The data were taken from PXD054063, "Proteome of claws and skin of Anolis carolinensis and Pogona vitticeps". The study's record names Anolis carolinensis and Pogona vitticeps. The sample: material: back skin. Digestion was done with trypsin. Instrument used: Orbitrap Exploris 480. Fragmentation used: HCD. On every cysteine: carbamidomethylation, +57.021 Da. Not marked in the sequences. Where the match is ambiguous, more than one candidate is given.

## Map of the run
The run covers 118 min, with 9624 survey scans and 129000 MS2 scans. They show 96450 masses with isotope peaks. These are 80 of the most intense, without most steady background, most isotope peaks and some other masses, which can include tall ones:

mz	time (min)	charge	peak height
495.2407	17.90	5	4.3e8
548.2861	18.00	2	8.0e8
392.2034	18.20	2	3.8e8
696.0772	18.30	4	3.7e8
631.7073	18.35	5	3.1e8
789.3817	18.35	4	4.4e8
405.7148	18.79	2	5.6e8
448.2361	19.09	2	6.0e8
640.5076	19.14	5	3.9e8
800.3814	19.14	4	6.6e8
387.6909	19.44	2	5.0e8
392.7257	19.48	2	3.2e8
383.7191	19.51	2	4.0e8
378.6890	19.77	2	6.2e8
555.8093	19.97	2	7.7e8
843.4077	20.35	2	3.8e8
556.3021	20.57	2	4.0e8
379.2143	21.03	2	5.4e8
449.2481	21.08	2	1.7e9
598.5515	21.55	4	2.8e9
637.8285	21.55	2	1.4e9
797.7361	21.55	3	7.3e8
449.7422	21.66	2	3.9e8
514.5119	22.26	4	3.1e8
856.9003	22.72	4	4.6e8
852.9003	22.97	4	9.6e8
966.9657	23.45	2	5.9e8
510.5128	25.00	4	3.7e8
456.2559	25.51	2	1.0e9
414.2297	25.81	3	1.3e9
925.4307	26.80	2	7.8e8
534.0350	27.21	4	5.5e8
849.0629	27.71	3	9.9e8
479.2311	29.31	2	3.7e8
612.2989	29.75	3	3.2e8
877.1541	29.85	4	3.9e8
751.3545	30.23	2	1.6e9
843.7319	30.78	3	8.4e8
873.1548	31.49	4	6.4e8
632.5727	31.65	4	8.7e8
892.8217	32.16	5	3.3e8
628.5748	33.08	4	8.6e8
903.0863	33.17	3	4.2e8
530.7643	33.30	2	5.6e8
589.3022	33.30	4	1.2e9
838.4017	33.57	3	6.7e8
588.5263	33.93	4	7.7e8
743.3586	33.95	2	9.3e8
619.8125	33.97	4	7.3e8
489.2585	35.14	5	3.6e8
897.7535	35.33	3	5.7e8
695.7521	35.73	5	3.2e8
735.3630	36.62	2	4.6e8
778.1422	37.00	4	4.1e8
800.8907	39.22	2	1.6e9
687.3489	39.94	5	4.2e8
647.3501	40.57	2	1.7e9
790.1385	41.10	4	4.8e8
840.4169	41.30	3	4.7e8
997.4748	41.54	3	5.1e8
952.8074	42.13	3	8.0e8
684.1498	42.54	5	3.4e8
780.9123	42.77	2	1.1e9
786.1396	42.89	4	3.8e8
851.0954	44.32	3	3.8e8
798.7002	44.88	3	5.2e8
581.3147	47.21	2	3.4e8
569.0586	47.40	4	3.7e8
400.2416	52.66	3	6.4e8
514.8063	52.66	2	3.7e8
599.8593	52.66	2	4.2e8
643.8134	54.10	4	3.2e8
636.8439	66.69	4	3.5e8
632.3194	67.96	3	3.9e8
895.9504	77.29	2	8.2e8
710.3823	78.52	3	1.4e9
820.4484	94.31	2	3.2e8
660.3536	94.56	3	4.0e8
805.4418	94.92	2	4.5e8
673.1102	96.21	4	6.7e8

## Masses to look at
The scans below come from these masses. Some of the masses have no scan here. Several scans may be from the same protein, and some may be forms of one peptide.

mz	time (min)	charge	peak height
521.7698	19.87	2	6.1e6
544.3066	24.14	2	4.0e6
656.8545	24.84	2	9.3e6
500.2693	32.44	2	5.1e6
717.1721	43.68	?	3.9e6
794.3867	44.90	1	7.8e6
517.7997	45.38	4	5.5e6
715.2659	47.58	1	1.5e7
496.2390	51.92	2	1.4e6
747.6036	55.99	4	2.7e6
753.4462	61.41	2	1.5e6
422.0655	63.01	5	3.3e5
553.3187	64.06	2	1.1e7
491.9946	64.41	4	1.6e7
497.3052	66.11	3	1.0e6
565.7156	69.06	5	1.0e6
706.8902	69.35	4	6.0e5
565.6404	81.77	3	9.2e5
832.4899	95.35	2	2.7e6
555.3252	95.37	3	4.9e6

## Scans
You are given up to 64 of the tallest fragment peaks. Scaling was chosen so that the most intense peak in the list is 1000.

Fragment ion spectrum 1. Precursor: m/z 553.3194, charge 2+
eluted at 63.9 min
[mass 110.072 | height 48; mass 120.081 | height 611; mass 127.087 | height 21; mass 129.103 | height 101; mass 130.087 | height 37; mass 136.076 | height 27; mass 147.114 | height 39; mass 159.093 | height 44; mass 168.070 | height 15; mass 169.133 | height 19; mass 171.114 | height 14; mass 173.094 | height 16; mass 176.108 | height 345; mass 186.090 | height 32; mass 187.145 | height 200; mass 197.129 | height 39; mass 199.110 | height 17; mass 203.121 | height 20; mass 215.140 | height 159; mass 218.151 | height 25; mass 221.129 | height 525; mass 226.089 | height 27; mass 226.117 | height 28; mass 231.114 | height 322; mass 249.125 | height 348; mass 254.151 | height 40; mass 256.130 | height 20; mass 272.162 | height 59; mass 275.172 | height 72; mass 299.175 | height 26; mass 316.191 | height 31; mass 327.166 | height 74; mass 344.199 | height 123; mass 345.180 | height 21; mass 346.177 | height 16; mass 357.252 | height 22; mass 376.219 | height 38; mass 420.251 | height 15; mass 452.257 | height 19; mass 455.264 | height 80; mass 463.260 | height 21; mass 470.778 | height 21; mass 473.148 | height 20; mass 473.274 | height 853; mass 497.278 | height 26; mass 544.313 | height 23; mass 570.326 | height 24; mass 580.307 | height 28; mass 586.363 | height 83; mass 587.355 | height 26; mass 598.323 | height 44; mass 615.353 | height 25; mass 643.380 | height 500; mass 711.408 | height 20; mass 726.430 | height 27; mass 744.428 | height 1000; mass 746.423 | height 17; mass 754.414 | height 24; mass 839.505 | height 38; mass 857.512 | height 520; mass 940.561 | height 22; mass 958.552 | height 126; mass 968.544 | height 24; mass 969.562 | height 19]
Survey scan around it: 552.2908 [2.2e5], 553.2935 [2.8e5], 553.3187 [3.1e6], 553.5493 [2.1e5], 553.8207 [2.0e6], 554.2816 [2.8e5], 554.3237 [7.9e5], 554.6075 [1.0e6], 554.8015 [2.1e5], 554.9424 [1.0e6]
Ion assignments:
* 147.11 = y1
* 218.15 = y2
* 275.17 = y3
* 376.22 = y4
* 473.27 = y5
* 586.36 = y6
* 643.38 = y7
* 744.43 = y8
* 857.51 = y9
* 958.55 = y10
* 249.13 = b2
* 463.26 = b4
* 129.10 = y1-18
* 130.09 = y1-17
* 455.26 = y5-18
* 839.51 = y9-18
* 420.25 = y9-18^2
* 470.78 = y10-18^2
* 231.11 = b2-18
* 344.20 = b3-18
* 615.35 = b6-18
* 221.13 = a2
* 544.31 = precursor-18^2
* 171.11 = int(GL)
* 187.15 = int(TI-28)
* 197.13 = int(TI-18)
* 199.11 = int(PT)
* 215.14 = int(TI)
* 254.15 = int(ITG-18)
* 256.13 = int(PTG)
* 272.16 = int(ITG)
* 327.17 = int(PTGA)
* 120.08 = Imm-F
Proposed sequence: FTITGLPTGAK (confidence 99%)
From: Myosin-binding protein C, slow-type isoform X1 (MYBPC1, A0A6J0U5T7)

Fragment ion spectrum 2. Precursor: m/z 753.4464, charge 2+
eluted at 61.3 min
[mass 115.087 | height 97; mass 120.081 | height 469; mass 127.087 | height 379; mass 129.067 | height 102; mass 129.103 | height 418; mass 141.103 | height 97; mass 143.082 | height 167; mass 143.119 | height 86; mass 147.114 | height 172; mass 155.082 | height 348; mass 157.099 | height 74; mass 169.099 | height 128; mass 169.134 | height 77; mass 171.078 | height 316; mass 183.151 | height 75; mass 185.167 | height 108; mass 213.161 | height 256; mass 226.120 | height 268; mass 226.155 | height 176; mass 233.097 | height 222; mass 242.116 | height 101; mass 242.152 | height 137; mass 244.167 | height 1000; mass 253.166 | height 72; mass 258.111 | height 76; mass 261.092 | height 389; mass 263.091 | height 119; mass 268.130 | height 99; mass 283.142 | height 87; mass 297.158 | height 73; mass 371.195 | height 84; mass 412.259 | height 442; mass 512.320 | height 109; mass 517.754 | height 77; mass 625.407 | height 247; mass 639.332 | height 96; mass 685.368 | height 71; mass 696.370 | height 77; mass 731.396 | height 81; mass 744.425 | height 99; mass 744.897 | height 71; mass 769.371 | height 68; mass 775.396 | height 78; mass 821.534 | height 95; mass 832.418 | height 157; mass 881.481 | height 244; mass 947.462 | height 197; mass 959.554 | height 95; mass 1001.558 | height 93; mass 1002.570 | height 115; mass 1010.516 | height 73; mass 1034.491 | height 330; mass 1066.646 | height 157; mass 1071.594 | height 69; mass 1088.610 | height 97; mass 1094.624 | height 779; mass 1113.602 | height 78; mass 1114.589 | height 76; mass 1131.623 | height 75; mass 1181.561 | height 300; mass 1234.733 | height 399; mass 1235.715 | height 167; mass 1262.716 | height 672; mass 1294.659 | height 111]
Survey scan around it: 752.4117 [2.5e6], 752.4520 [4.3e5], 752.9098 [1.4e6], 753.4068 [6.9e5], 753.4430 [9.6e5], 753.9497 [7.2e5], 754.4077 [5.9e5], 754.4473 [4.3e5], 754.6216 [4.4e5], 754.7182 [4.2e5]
Ion assignments:
* 147.11 = y1
* 244.17 = y2
* 412.26 = y4
* 881.48 = y9
* 512.32 = b4
* 625.41 = b5
* 821.53 = b7
* 1094.62 = b10
* 1262.72 = b12
* 129.10 = y1-18
* 226.16 = y2-18
* 253.17 = b2-17
Proposed sequence: LRLEIPVSGEPAPK (confidence 90%)
From: Myosin-binding protein C, slow-type isoform X1 (MYBPC1, A0A6J0U5T7)

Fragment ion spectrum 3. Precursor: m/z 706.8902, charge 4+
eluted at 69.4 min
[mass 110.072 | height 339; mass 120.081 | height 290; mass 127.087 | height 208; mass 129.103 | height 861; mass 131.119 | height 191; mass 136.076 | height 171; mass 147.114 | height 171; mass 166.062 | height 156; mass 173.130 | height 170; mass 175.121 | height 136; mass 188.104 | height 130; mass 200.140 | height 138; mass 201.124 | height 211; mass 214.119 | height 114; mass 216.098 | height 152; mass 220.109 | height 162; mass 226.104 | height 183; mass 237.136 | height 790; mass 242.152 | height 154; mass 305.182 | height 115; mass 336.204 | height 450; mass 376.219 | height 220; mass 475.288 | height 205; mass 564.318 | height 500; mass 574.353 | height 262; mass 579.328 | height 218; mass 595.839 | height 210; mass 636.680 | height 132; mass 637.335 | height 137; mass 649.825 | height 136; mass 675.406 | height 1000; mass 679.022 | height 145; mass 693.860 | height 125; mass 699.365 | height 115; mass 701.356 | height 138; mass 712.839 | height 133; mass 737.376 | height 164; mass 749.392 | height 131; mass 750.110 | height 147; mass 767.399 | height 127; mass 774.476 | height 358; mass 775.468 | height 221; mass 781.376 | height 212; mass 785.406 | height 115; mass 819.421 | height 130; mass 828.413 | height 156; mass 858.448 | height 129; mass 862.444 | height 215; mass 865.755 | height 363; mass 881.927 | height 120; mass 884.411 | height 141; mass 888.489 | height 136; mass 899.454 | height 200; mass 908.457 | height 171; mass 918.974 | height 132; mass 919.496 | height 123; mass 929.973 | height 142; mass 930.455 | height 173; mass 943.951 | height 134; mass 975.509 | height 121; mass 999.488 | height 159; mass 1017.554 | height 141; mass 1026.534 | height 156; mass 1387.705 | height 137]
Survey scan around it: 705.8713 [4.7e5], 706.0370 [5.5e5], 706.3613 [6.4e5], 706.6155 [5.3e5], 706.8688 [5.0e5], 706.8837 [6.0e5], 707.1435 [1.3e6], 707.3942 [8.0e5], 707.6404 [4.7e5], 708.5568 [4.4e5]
Ion assignments:
* 147.11 = y1
* 305.18 = y3
* 376.22 = y4
* 475.29 = y5
* 574.35 = y6
* 675.41 = y7
* 774.48 = y8
* 237.14 = b2
* 336.20 = b3
* 564.32 = b5
* 975.51 = b18^2
* 129.10 = y1-18
* 693.86 = y14-17^2
* 110.07 = Imm-H
Proposed sequence: VHVIDPPKIHLDGLGEDNTVTVVAGTK (confidence 90%)
From: Myosin-binding protein C, slow-type isoform X1 (MYBPC1, A0A6J0U5T7)

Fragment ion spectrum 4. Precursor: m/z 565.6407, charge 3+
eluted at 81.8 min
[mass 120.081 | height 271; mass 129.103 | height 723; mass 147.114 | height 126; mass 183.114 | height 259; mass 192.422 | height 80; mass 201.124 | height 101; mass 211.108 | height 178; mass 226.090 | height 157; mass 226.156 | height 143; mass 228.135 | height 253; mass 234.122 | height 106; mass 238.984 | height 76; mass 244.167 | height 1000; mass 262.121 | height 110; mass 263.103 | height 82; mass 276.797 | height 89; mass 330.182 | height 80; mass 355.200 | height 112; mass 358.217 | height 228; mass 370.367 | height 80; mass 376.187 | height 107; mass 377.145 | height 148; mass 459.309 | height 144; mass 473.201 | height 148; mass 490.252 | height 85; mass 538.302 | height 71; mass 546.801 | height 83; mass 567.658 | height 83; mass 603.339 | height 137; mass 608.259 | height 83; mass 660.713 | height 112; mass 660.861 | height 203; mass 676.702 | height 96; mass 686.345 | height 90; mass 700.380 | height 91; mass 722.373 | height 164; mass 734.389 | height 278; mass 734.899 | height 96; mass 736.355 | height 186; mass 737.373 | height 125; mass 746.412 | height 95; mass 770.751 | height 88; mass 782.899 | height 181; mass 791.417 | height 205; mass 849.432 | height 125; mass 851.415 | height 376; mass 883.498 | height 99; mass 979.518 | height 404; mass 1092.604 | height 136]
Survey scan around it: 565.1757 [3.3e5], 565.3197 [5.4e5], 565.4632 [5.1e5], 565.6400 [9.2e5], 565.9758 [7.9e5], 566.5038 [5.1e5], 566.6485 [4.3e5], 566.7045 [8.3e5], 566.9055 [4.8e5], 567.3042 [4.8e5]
Ion assignments:
* 147.11 = y1
* 244.17 = y2
* 722.37 = y6
* 851.42 = y7
* 979.52 = y8
* 490.25 = y8^2
* 1092.60 = y9
* 546.80 = y9^2
* 603.34 = y10^2
* 660.86 = y11^2
* 734.39 = y12^2
* 791.42 = y13^2
* 228.14 = b2
* 129.10 = y1-18
* 226.16 = y2-18
* 355.20 = y3-18
* 782.90 = y13-17^2
* 211.11 = b2-17
* 473.20 = b4-17
* 234.12 = int(NF-28)
* 262.12 = int(NF)
* 263.10 = int(FD)
* 376.19 = int(FDL)
* 377.15 = int(NFD)
* 120.08 = Imm-F
Proposed sequence: LNFDLIKETTFEPK (confidence 99%)
From: Myosin-binding protein C, slow-type isoform X1 (MYBPC1, A0A6J0U5T7)

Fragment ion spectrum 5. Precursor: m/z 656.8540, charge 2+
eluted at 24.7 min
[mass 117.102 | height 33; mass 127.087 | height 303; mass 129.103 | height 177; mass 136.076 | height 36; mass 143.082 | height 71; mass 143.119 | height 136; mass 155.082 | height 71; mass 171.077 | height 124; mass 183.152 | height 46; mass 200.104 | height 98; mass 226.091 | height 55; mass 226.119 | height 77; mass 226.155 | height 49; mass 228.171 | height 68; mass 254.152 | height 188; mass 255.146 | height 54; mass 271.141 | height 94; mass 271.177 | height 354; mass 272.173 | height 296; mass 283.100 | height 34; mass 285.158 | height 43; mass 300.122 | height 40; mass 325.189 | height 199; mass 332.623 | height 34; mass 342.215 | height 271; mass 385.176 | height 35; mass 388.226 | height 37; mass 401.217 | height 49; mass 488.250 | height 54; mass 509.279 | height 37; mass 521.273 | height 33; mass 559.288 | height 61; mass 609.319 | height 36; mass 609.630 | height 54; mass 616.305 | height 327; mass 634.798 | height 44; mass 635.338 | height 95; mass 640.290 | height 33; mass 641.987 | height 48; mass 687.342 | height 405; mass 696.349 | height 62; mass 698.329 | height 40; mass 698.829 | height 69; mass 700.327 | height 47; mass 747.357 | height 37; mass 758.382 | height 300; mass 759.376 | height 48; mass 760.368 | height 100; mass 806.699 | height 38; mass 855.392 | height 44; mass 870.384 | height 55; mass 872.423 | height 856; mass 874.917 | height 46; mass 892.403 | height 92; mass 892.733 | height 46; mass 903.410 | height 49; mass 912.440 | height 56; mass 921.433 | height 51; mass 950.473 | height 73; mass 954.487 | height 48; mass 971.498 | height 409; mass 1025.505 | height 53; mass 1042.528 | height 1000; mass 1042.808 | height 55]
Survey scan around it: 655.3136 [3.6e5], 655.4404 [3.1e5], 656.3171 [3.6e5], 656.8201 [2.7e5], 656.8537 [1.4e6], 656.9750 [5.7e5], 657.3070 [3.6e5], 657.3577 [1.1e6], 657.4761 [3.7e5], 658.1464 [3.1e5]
Ion assignments:
* 272.17 = y2
* 401.22 = y3
* 488.25 = y4
* 559.29 = y5
* 616.31 = y6
* 687.34 = y7
* 758.38 = y8
* 872.42 = y9
* 971.50 = y10
* 1042.53 = y11
* 271.18 = b2
* 342.22 = b3
* 521.27 = b11^2
* 255.15 = y2-17
* 855.39 = y9-17
* 1025.51 = y11-17
* 254.15 = b2-17
* 325.19 = b3-17
* 143.08 = int(AA)
* 200.10 = int(AAG)
* 271.14 = int(AAGA)
* 285.16 = int(AVN)
* 385.18 = int(ASEP)
Proposed sequence: VK(carb)AVNAAGASEPR (confidence 80%) / (carb)-VKAVNAAGASEPR (confidence 10%)
These differ only in where the modification sits.
From: Myosin-binding protein C, slow-type isoform X1 (MYBPC1, A0A6J0U5T7)

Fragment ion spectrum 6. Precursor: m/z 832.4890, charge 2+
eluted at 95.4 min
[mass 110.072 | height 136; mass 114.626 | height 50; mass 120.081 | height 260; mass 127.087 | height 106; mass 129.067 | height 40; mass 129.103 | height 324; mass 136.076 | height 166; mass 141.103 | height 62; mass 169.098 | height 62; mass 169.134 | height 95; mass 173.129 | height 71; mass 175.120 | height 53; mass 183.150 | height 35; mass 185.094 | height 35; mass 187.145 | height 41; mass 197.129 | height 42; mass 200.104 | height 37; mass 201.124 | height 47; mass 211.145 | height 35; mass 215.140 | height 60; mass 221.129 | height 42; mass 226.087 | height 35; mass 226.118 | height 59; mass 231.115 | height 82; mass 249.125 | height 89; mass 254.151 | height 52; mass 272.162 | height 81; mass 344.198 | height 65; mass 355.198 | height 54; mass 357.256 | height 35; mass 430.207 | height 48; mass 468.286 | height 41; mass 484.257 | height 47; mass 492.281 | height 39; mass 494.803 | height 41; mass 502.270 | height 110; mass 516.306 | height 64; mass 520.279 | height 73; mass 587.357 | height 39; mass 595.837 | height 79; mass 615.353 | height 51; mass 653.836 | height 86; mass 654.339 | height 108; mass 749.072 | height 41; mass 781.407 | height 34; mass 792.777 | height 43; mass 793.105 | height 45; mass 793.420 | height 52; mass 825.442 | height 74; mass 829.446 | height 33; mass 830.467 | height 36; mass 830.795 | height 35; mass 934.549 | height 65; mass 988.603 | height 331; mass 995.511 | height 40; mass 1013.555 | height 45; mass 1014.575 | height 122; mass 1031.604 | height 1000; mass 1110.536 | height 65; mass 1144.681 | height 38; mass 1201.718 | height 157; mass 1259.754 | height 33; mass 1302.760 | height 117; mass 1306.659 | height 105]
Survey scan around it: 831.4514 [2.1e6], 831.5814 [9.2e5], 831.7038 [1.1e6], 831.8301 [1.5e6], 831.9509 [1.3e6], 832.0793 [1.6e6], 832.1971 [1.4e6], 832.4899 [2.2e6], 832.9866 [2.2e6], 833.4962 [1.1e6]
Relative to scan 1, this peptide measures about 558.34 Da heavier. Shared peaks include scan 1's b2. Shifted by that mass: that scan's y4 to 934.55 (y8 here), y5 to 1031.60 (y9 here), y6 to 1144.68 (y10 here), y7 to 1201.72 (y11 here), y8 to 1302.76 (y12 here).
Ion assignments:
* 175.12 = y1
* 934.55 = y8
* 1031.60 = y9
* 516.31 = y9^2
* 1144.68 = y10
* 1201.72 = y11
* 1302.76 = y12
* 249.13 = b2
* 520.28 = b5
* 1014.58 = y9-17
* 231.12 = b2-18
* 344.20 = b3-18
* 502.27 = b5-18
* 615.35 = b6-18
* 221.13 = a2
* 492.28 = a5
* 129.07 = int(GA)
* 183.15 = int(LP-28)
* 187.15 = int(TI-28)
* 197.13 = int(TI-18)
* 211.15 = int(LP)
* 215.14 = int(TI)
* 254.15 = int(ITG-18)
* 272.16 = int(ITG)
* 120.08 = Imm-F
Proposed sequence: FTITGLPTGAK(carb)IFVR (confidence 80%)
From: Myosin-binding protein C, slow-type isoform X1 (MYBPC1, A0A6J0U5T7), if the peptide is right

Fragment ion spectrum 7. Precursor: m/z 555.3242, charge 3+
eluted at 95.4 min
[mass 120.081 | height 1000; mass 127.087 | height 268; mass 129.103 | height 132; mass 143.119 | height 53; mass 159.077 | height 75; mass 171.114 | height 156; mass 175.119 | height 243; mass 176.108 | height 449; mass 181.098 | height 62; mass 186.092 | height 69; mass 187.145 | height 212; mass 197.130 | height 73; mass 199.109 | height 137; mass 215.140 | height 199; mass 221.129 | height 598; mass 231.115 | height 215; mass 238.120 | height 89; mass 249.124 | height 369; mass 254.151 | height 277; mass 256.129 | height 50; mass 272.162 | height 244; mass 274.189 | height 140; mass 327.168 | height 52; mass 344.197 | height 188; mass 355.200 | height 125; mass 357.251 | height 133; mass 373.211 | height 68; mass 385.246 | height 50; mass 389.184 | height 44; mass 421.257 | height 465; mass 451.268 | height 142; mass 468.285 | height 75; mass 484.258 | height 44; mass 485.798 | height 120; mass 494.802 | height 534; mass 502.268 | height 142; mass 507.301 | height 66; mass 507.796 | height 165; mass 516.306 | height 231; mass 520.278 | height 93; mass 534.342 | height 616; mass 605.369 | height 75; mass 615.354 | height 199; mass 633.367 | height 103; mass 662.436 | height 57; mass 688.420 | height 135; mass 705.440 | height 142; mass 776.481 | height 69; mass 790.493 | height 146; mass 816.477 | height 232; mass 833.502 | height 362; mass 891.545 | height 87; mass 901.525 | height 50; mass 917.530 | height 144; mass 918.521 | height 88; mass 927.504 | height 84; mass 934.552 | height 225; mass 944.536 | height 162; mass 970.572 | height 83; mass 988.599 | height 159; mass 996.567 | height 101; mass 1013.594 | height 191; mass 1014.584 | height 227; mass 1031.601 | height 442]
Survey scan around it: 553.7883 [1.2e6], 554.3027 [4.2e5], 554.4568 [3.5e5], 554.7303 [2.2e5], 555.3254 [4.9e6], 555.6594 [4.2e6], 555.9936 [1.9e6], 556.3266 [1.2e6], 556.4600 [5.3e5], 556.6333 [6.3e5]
Against scan 1, the neutral mass is about 558.33 Da heavier. Shared peaks include scan 1's b2. Moved by the same mass: that scan's y1 to 705.44 (y5 here), y2 to 776.48 (y6 here), y3 to 833.50 (y7 here), y4 to 934.55 (y8 here), y5 to 1031.60 (y9 here).
Ion assignments:
* 175.12 = y1
* 274.19 = y2
* 421.26 = y3
* 534.34 = y4
* 705.44 = y5
* 776.48 = y6
* 833.50 = y7
* 934.55 = y8
* 1031.60 = y9
* 516.31 = y9^2
* 249.12 = b2
* 520.28 = b5
* 633.37 = b6
* 688.42 = y5-17
* 816.48 = y7-17
* 917.53 = y8-17
* 1013.59 = y9-18
* 1014.58 = y9-17
* 507.30 = y9-18^2
* 507.80 = y9-17^2
* 231.12 = b2-18
* 344.20 = b3-18
* 502.27 = b5-18
* 615.35 = b6-18
* 221.13 = a2
* 605.37 = a6
* 143.12 = int(GL-28)
* 159.08 = int(TG)
* 171.11 = int(GL)
* 181.10 = int(PT-18)
* 187.15 = int(TI-28)
* 197.13 = int(TI-18)
* 199.11 = int(PT)
* 215.14 = int(TI)
* 238.12 = int(PTG-18)
* 254.15 = int(ITG-18)
* 256.13 = int(PTG)
* 272.16 = int(ITG)
* 327.17 = int(PTGA)
* 373.21 = int(TITG)
* 385.25 = int(ITGL)
* 120.08 = Imm-F
Proposed sequence: FTITGLPTGAK(carb)IFVR (confidence 90%)
From: Myosin-binding protein C, slow-type isoform X1 (MYBPC1, A0A6J0U5T7)

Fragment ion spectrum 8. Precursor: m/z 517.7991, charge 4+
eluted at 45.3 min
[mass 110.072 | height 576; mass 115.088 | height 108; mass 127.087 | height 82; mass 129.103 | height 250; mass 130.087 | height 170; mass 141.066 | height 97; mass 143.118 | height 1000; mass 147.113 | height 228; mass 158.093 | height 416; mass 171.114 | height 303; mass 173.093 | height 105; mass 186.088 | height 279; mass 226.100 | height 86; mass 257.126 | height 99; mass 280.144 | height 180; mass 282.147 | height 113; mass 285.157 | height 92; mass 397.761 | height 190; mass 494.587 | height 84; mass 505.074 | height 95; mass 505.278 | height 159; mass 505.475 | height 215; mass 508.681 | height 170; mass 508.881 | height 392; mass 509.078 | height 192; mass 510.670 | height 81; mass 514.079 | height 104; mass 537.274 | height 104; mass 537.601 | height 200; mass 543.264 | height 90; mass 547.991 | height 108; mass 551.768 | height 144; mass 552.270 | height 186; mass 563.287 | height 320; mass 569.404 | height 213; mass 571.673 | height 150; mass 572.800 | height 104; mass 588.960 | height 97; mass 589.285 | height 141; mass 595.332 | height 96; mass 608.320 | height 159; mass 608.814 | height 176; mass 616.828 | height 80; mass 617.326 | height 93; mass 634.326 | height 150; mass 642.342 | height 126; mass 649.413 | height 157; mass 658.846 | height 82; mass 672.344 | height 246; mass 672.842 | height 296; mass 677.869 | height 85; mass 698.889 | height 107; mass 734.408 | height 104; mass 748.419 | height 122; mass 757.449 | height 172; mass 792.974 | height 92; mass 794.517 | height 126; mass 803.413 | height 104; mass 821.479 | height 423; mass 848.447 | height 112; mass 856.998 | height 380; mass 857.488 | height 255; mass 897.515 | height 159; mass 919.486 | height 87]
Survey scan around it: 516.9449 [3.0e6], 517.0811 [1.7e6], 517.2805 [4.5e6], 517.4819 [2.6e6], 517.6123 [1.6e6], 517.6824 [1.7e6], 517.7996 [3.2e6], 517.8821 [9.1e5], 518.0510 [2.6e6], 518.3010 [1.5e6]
Ion assignments:
* 147.11 = y1
* 569.40 = y5
* 794.52 = y7
* 397.76 = y7^2
* 649.41 = y11^2
* 757.45 = y13^2
* 792.97 = y14^2
* 821.48 = y15^2
* 547.99 = y15^3
* 857.00 = y16^2
* 571.67 = y16^3
* 171.11 = b2
* 285.16 = b3
* 129.10 = y1-18
* 130.09 = y1-17
* 143.12 = a2
* 257.13 = int(NAA)
* 110.07 = Imm-H
Proposed sequence: AVNAAGASEPRLHPQPILVK (confidence 99%)
From: Myosin-binding protein C, slow-type isoform X1 (MYBPC1, A0A6J0U5T7)

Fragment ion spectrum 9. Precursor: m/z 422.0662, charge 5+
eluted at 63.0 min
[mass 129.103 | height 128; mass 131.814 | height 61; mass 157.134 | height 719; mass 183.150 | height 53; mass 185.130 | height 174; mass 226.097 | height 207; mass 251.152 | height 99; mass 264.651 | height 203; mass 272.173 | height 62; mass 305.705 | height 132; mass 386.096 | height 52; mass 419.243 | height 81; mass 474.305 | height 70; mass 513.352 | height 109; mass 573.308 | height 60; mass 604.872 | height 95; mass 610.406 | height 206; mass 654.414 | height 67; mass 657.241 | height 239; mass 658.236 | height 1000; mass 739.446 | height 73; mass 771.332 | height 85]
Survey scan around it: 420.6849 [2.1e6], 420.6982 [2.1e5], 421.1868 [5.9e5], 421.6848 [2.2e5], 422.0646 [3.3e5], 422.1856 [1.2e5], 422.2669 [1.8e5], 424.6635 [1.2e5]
Ion assignments:
* 513.35 = y4
* 610.41 = y5
* 305.71 = y5^2
* 739.45 = y6
* 604.87 = y10^2
* 654.41 = y11^2
* 474.31 = y12^3
* 251.15 = b2
* 573.31 = b5
Proposed sequence: LHPQPILVKEVIEPPKIR (confidence 90%)
From: Myosin-binding protein C, slow-type isoform X1 (MYBPC1, A0A6J0U5T7)

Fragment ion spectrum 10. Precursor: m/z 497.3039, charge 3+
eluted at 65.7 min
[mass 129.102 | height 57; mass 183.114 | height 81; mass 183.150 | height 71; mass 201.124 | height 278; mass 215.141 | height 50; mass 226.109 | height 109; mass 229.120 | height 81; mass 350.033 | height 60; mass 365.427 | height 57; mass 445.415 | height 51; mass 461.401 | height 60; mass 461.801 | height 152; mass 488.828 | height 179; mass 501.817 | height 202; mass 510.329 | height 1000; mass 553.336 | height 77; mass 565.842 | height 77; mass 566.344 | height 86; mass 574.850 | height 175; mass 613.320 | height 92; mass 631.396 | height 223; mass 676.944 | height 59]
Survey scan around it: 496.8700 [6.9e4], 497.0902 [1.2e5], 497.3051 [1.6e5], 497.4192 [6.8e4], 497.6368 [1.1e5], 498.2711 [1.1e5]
Ion assignments:
* 461.80 = y7^2
* 510.33 = y8^2
* 574.85 = y9^2
* 631.40 = y10^2
* 229.12 = b2
* 501.82 = y8-17^2
* 565.84 = y9-18^2
* 566.34 = y9-17^2
* 201.12 = a2
Proposed sequence: EVIEPPK(carb)IRLPR (confidence 35%)
From: Myosin-binding protein C, slow-type isoform X1 (MYBPC1, A0A6J0U5T7), if the peptide is right

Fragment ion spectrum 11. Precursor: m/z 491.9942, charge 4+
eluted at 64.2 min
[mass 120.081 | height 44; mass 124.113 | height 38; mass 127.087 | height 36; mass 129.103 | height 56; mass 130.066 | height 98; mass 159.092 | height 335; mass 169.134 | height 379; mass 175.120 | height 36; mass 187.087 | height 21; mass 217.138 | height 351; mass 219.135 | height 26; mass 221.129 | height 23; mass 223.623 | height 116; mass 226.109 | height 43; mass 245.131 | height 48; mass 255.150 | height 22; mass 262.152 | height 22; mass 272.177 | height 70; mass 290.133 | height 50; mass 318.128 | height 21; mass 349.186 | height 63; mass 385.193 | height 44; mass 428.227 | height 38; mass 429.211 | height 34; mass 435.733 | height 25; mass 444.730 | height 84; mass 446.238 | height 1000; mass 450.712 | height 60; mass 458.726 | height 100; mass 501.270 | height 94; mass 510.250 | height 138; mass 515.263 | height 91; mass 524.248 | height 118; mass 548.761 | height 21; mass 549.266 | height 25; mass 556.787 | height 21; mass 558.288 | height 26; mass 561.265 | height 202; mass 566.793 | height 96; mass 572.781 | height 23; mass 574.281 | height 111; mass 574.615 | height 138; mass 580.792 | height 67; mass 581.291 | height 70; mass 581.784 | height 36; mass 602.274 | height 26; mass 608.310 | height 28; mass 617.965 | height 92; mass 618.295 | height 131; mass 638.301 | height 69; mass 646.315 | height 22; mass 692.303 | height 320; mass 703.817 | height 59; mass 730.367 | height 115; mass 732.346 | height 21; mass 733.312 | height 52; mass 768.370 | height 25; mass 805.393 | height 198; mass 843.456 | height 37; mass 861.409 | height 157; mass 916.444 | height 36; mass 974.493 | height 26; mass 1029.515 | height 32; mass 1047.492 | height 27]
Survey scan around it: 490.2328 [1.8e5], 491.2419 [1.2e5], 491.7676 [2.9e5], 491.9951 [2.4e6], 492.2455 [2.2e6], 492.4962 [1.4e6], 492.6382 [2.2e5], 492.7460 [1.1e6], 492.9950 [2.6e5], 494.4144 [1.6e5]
Ion assignments:
* 175.12 = y1
* 262.15 = y2
* 349.19 = y3
* 446.24 = y4
* 223.62 = y4^2
* 561.27 = y5
* 692.30 = y6
* 805.39 = y7
* 646.32 = y11^2
* 574.28 = y14^3
* 617.97 = y15^3
* 245.13 = b2
* 974.49 = b8
* 580.79 = b9^2
* 428.23 = y4-18
* 429.21 = y4-17
* 217.14 = a2
* 290.13 = int(MW-28)
* 318.13 = int(MW)
* 159.09 = Imm-W
* 574.62 = y14^3+i
* 581.29 = b9^2+i
* 618.30 = y15^3+i
Proposed sequence: IMWSRGDKWLMDPSSR (confidence 99%)
From: Myosin-binding protein C, slow-type isoform X1 (MYBPC1, A0A6J0U5T7)

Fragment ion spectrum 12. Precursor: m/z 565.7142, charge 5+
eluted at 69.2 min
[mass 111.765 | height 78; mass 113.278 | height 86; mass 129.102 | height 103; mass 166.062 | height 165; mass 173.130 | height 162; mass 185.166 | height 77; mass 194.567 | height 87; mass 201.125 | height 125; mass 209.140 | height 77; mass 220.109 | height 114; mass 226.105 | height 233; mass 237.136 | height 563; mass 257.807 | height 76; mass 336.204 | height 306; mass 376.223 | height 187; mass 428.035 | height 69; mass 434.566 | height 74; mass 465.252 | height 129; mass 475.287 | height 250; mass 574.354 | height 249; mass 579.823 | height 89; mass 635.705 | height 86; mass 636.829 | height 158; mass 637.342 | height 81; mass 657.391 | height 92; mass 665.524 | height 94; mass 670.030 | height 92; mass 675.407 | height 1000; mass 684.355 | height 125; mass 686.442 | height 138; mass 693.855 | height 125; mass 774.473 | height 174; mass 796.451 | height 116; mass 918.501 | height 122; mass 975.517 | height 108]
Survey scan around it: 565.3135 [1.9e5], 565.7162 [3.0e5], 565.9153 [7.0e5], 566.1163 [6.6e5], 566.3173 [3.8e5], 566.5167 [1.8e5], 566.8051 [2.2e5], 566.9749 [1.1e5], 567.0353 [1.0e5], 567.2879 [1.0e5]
Same neutral mass as scan 3, in a different charge state and at about the same time. The peaks in common include that scan's b2, b3, b18^2, y4, y5, y6, y7 and y8.
Ion assignments:
* 376.22 = y4
* 475.29 = y5
* 574.35 = y6
* 675.41 = y7
* 774.47 = y8
* 237.14 = b2
* 336.20 = b3
* 796.45 = b15^2
* 918.50 = b17^2
* 975.52 = b18^2
* 684.36 = b19^3
* 129.10 = y1-18
* 657.39 = y7-18
* 636.83 = y13-18^2
* 693.86 = y14-17^2
* 209.14 = a2
* 173.13 = int(TV-28)
* 201.13 = int(TV)
* 686.44 = int(PPKIHL)
Proposed sequence: VHVIDPPKIHLDGLGEDNTVTVVAGTK (confidence 90%)
From: Myosin-binding protein C, slow-type isoform X1 (MYBPC1, A0A6J0U5T7)

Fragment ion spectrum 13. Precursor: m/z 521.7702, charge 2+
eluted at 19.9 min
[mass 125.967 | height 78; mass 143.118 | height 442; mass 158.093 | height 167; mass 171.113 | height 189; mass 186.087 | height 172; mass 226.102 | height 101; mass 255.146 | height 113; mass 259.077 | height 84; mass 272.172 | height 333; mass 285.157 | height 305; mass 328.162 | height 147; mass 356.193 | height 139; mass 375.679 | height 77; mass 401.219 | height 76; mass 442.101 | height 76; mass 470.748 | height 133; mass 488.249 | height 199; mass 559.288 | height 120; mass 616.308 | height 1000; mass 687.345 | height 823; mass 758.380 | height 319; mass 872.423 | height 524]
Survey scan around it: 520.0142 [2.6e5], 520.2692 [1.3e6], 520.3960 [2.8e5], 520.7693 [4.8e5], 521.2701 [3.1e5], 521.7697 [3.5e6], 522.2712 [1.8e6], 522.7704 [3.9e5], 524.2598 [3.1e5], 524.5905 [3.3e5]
Ion assignments:
* 272.17 = y2
* 401.22 = y3
* 488.25 = y4
* 559.29 = y5
* 616.31 = y6
* 687.35 = y7
* 758.38 = y8
* 872.42 = y9
* 171.11 = b2
* 285.16 = b3
* 356.19 = b4
* 158.09 = y1-17
* 255.15 = y2-17
* 143.12 = a2
* 186.09 = int(NA)
Proposed sequence: AVNAAGASEPR (confidence 99%)
From: Myosin-binding protein C, slow-type isoform X1 (MYBPC1, A0A6J0U5T7)

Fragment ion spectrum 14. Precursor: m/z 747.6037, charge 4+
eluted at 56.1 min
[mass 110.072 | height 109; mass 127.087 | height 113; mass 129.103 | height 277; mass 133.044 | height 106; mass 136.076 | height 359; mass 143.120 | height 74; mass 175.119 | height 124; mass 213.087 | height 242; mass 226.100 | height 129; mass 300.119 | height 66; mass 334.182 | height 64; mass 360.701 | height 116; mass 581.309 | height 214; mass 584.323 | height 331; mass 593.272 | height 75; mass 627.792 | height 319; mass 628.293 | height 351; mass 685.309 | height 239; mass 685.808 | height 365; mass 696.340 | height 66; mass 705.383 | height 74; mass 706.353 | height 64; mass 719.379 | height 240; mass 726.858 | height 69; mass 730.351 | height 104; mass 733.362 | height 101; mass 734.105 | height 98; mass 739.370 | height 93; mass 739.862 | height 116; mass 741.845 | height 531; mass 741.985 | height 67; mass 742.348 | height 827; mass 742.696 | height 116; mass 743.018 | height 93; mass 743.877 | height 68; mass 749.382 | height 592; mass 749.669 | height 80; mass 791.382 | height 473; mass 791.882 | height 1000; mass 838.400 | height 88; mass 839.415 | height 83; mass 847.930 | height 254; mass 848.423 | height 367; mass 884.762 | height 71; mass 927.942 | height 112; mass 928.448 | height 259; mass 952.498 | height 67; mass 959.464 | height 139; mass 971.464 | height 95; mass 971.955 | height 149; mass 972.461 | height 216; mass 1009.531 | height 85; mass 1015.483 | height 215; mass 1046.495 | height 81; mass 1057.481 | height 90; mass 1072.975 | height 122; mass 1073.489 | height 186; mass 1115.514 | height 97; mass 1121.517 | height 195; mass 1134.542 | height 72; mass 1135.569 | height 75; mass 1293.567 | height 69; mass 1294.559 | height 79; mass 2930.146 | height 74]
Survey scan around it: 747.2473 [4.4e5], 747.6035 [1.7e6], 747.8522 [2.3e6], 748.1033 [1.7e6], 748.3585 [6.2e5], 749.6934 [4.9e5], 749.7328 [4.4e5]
Ion assignments:
* 175.12 = y1
* 581.31 = y5
* 696.34 = y6
* 627.79 = y11^2
* 685.31 = y12^2
* 741.85 = y13^2
* 791.38 = y14^2
* 847.93 = y15^2
* 927.94 = y16^2
* 971.46 = y17^2
* 584.32 = b5
* 959.46 = b8
* 1046.50 = b9
* 1293.57 = b11
* 839.42 = y15-17^2
* 127.09 = b2-17^2
* 730.35 = b6-17
* 1115.51 = b10-18
* 300.12 = int(PDS)
* 133.04 = Imm-C(cam)
* 136.08 = Imm-Y
* 628.29 = y11^2+i
* 685.81 = y12^2+i
* 742.35 = y13^2+i
Proposed sequence: IRAENYPDSSCLVIDSAERDDSGVYR (confidence 90%)
From: Myosin-binding protein C, slow-type isoform X1 (MYBPC1, A0A6J0U5T7)

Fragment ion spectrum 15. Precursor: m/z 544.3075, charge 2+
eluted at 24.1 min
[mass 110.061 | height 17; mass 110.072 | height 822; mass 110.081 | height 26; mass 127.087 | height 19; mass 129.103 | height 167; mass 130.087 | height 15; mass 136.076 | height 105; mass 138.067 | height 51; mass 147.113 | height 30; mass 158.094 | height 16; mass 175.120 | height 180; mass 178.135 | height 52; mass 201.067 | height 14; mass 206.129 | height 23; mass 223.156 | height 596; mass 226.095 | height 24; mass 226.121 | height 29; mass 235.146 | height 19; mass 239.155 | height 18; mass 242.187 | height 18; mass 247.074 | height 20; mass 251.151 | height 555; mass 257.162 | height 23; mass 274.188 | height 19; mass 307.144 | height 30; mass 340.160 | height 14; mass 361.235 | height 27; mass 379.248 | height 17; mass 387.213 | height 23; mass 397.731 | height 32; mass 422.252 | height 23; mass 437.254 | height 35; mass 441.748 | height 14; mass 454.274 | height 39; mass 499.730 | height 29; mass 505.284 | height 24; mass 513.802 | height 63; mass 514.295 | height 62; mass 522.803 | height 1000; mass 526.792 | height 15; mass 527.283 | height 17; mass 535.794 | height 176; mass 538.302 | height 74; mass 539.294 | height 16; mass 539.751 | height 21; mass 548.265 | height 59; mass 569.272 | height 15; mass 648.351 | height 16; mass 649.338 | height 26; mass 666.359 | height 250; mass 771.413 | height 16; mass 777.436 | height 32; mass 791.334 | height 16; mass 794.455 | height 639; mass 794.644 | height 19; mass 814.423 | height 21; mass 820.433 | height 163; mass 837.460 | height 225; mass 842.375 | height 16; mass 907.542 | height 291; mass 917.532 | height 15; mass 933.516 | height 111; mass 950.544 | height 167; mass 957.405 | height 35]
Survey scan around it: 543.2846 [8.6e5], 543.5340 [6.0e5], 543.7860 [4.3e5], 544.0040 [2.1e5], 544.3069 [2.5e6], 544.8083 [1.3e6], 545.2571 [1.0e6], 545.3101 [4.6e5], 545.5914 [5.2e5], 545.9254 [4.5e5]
Ion assignments:
* 175.12 = y1
* 274.19 = y2
* 437.25 = y3
* 538.30 = y4
* 666.36 = y5
* 837.46 = y6
* 950.54 = y7
* 251.15 = b2
* 422.25 = b3
* 814.42 = b6
* 158.09 = y1-17
* 257.16 = y2-17
* 648.35 = y5-18
* 649.34 = y5-17
* 820.43 = y6-17
* 933.52 = y7-17
* 223.16 = a2
* 535.79 = precursor-17^2
* 110.07 = Imm-H
* 136.08 = Imm-Y
Proposed sequence: HLK(carb)QTYVR (confidence 90%)
From: Myosin-binding protein C, slow-type isoform X1 (MYBPC1, A0A6J0U5T7)

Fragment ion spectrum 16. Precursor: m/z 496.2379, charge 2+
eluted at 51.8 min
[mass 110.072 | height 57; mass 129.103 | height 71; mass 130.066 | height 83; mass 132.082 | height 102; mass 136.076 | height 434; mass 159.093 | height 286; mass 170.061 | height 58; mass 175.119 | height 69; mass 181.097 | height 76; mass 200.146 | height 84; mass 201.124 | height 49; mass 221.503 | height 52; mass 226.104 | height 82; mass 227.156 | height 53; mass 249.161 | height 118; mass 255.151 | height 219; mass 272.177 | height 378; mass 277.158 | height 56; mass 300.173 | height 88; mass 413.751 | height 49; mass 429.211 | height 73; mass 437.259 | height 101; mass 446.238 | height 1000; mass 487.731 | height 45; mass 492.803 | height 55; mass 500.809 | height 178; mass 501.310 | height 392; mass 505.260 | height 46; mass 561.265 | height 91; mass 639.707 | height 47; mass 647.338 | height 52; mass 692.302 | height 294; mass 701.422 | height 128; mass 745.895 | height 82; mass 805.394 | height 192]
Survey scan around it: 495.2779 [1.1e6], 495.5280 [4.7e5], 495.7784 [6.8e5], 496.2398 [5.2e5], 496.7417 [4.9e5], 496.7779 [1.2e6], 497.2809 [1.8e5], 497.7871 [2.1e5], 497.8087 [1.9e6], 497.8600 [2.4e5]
Against scan 11, the neutral mass is about 973.49 Da lighter. Recurring here: that scan's y1, y4, y5, y6 and y7.
Ion assignments:
* 175.12 = y1
* 446.24 = y4
* 561.27 = y5
* 692.30 = y6
* 805.39 = y7
* 300.17 = b2
* 429.21 = y4-17
* 272.18 = a2
* 487.73 = precursor-17^2
* 159.09 = Imm-W
Proposed sequence: WLMDPSSR (confidence 95%)
From: Myosin-binding protein C, slow-type isoform X1 (MYBPC1, A0A6J0U5T7)

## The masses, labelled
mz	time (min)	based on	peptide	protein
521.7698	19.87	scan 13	AVNAAGASEPR	MYBPC1
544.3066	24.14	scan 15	HLK(carb)QTYVR	MYBPC1
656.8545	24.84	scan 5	VK(carb)AVNAAGASEPR (site uncertain)	MYBPC1
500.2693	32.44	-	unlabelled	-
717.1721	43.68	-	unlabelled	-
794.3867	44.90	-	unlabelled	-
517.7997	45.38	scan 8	AVNAAGASEPRLHPQPILVK	MYBPC1
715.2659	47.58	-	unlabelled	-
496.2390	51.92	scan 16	WLMDPSSR	MYBPC1
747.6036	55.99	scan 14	IRAENYPDSSCLVIDSAERDDSGVYR	MYBPC1
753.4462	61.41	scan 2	LRLEIPVSGEPAPK	MYBPC1
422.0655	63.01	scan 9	LHPQPILVKEVIEPPKIR	MYBPC1
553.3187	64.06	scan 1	FTITGLPTGAK	MYBPC1
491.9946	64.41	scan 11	IMWSRGDKWLMDPSSR	MYBPC1
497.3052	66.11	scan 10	EVIEPPK(carb)IRLPR (only a guess)	MYBPC1, if the peptide is right
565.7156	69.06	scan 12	VHVIDPPKIHLDGLGEDNTVTVVAGTK	MYBPC1
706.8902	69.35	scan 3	VHVIDPPKIHLDGLGEDNTVTVVAGTK	MYBPC1
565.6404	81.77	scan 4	LNFDLIKETTFEPK	MYBPC1
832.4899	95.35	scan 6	FTITGLPTGAK(carb)IFVR (uncertain)	MYBPC1, if the peptide is right
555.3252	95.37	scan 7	FTITGLPTGAK(carb)IFVR	MYBPC1

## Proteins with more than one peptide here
- Scans 1, 2, 3, 4, 5, 7, 8, 9, 11, 12, 13, 14, 15 and 16: 13 peptides of Myosin-binding protein C, slow-type isoform X1 (MYBPC1, A0A6J0U5T7). These scans cover residues 566-648, 719-732, 867-912 and 916-923 of its 1243 residues. Scans 6 and 10 may belong here too.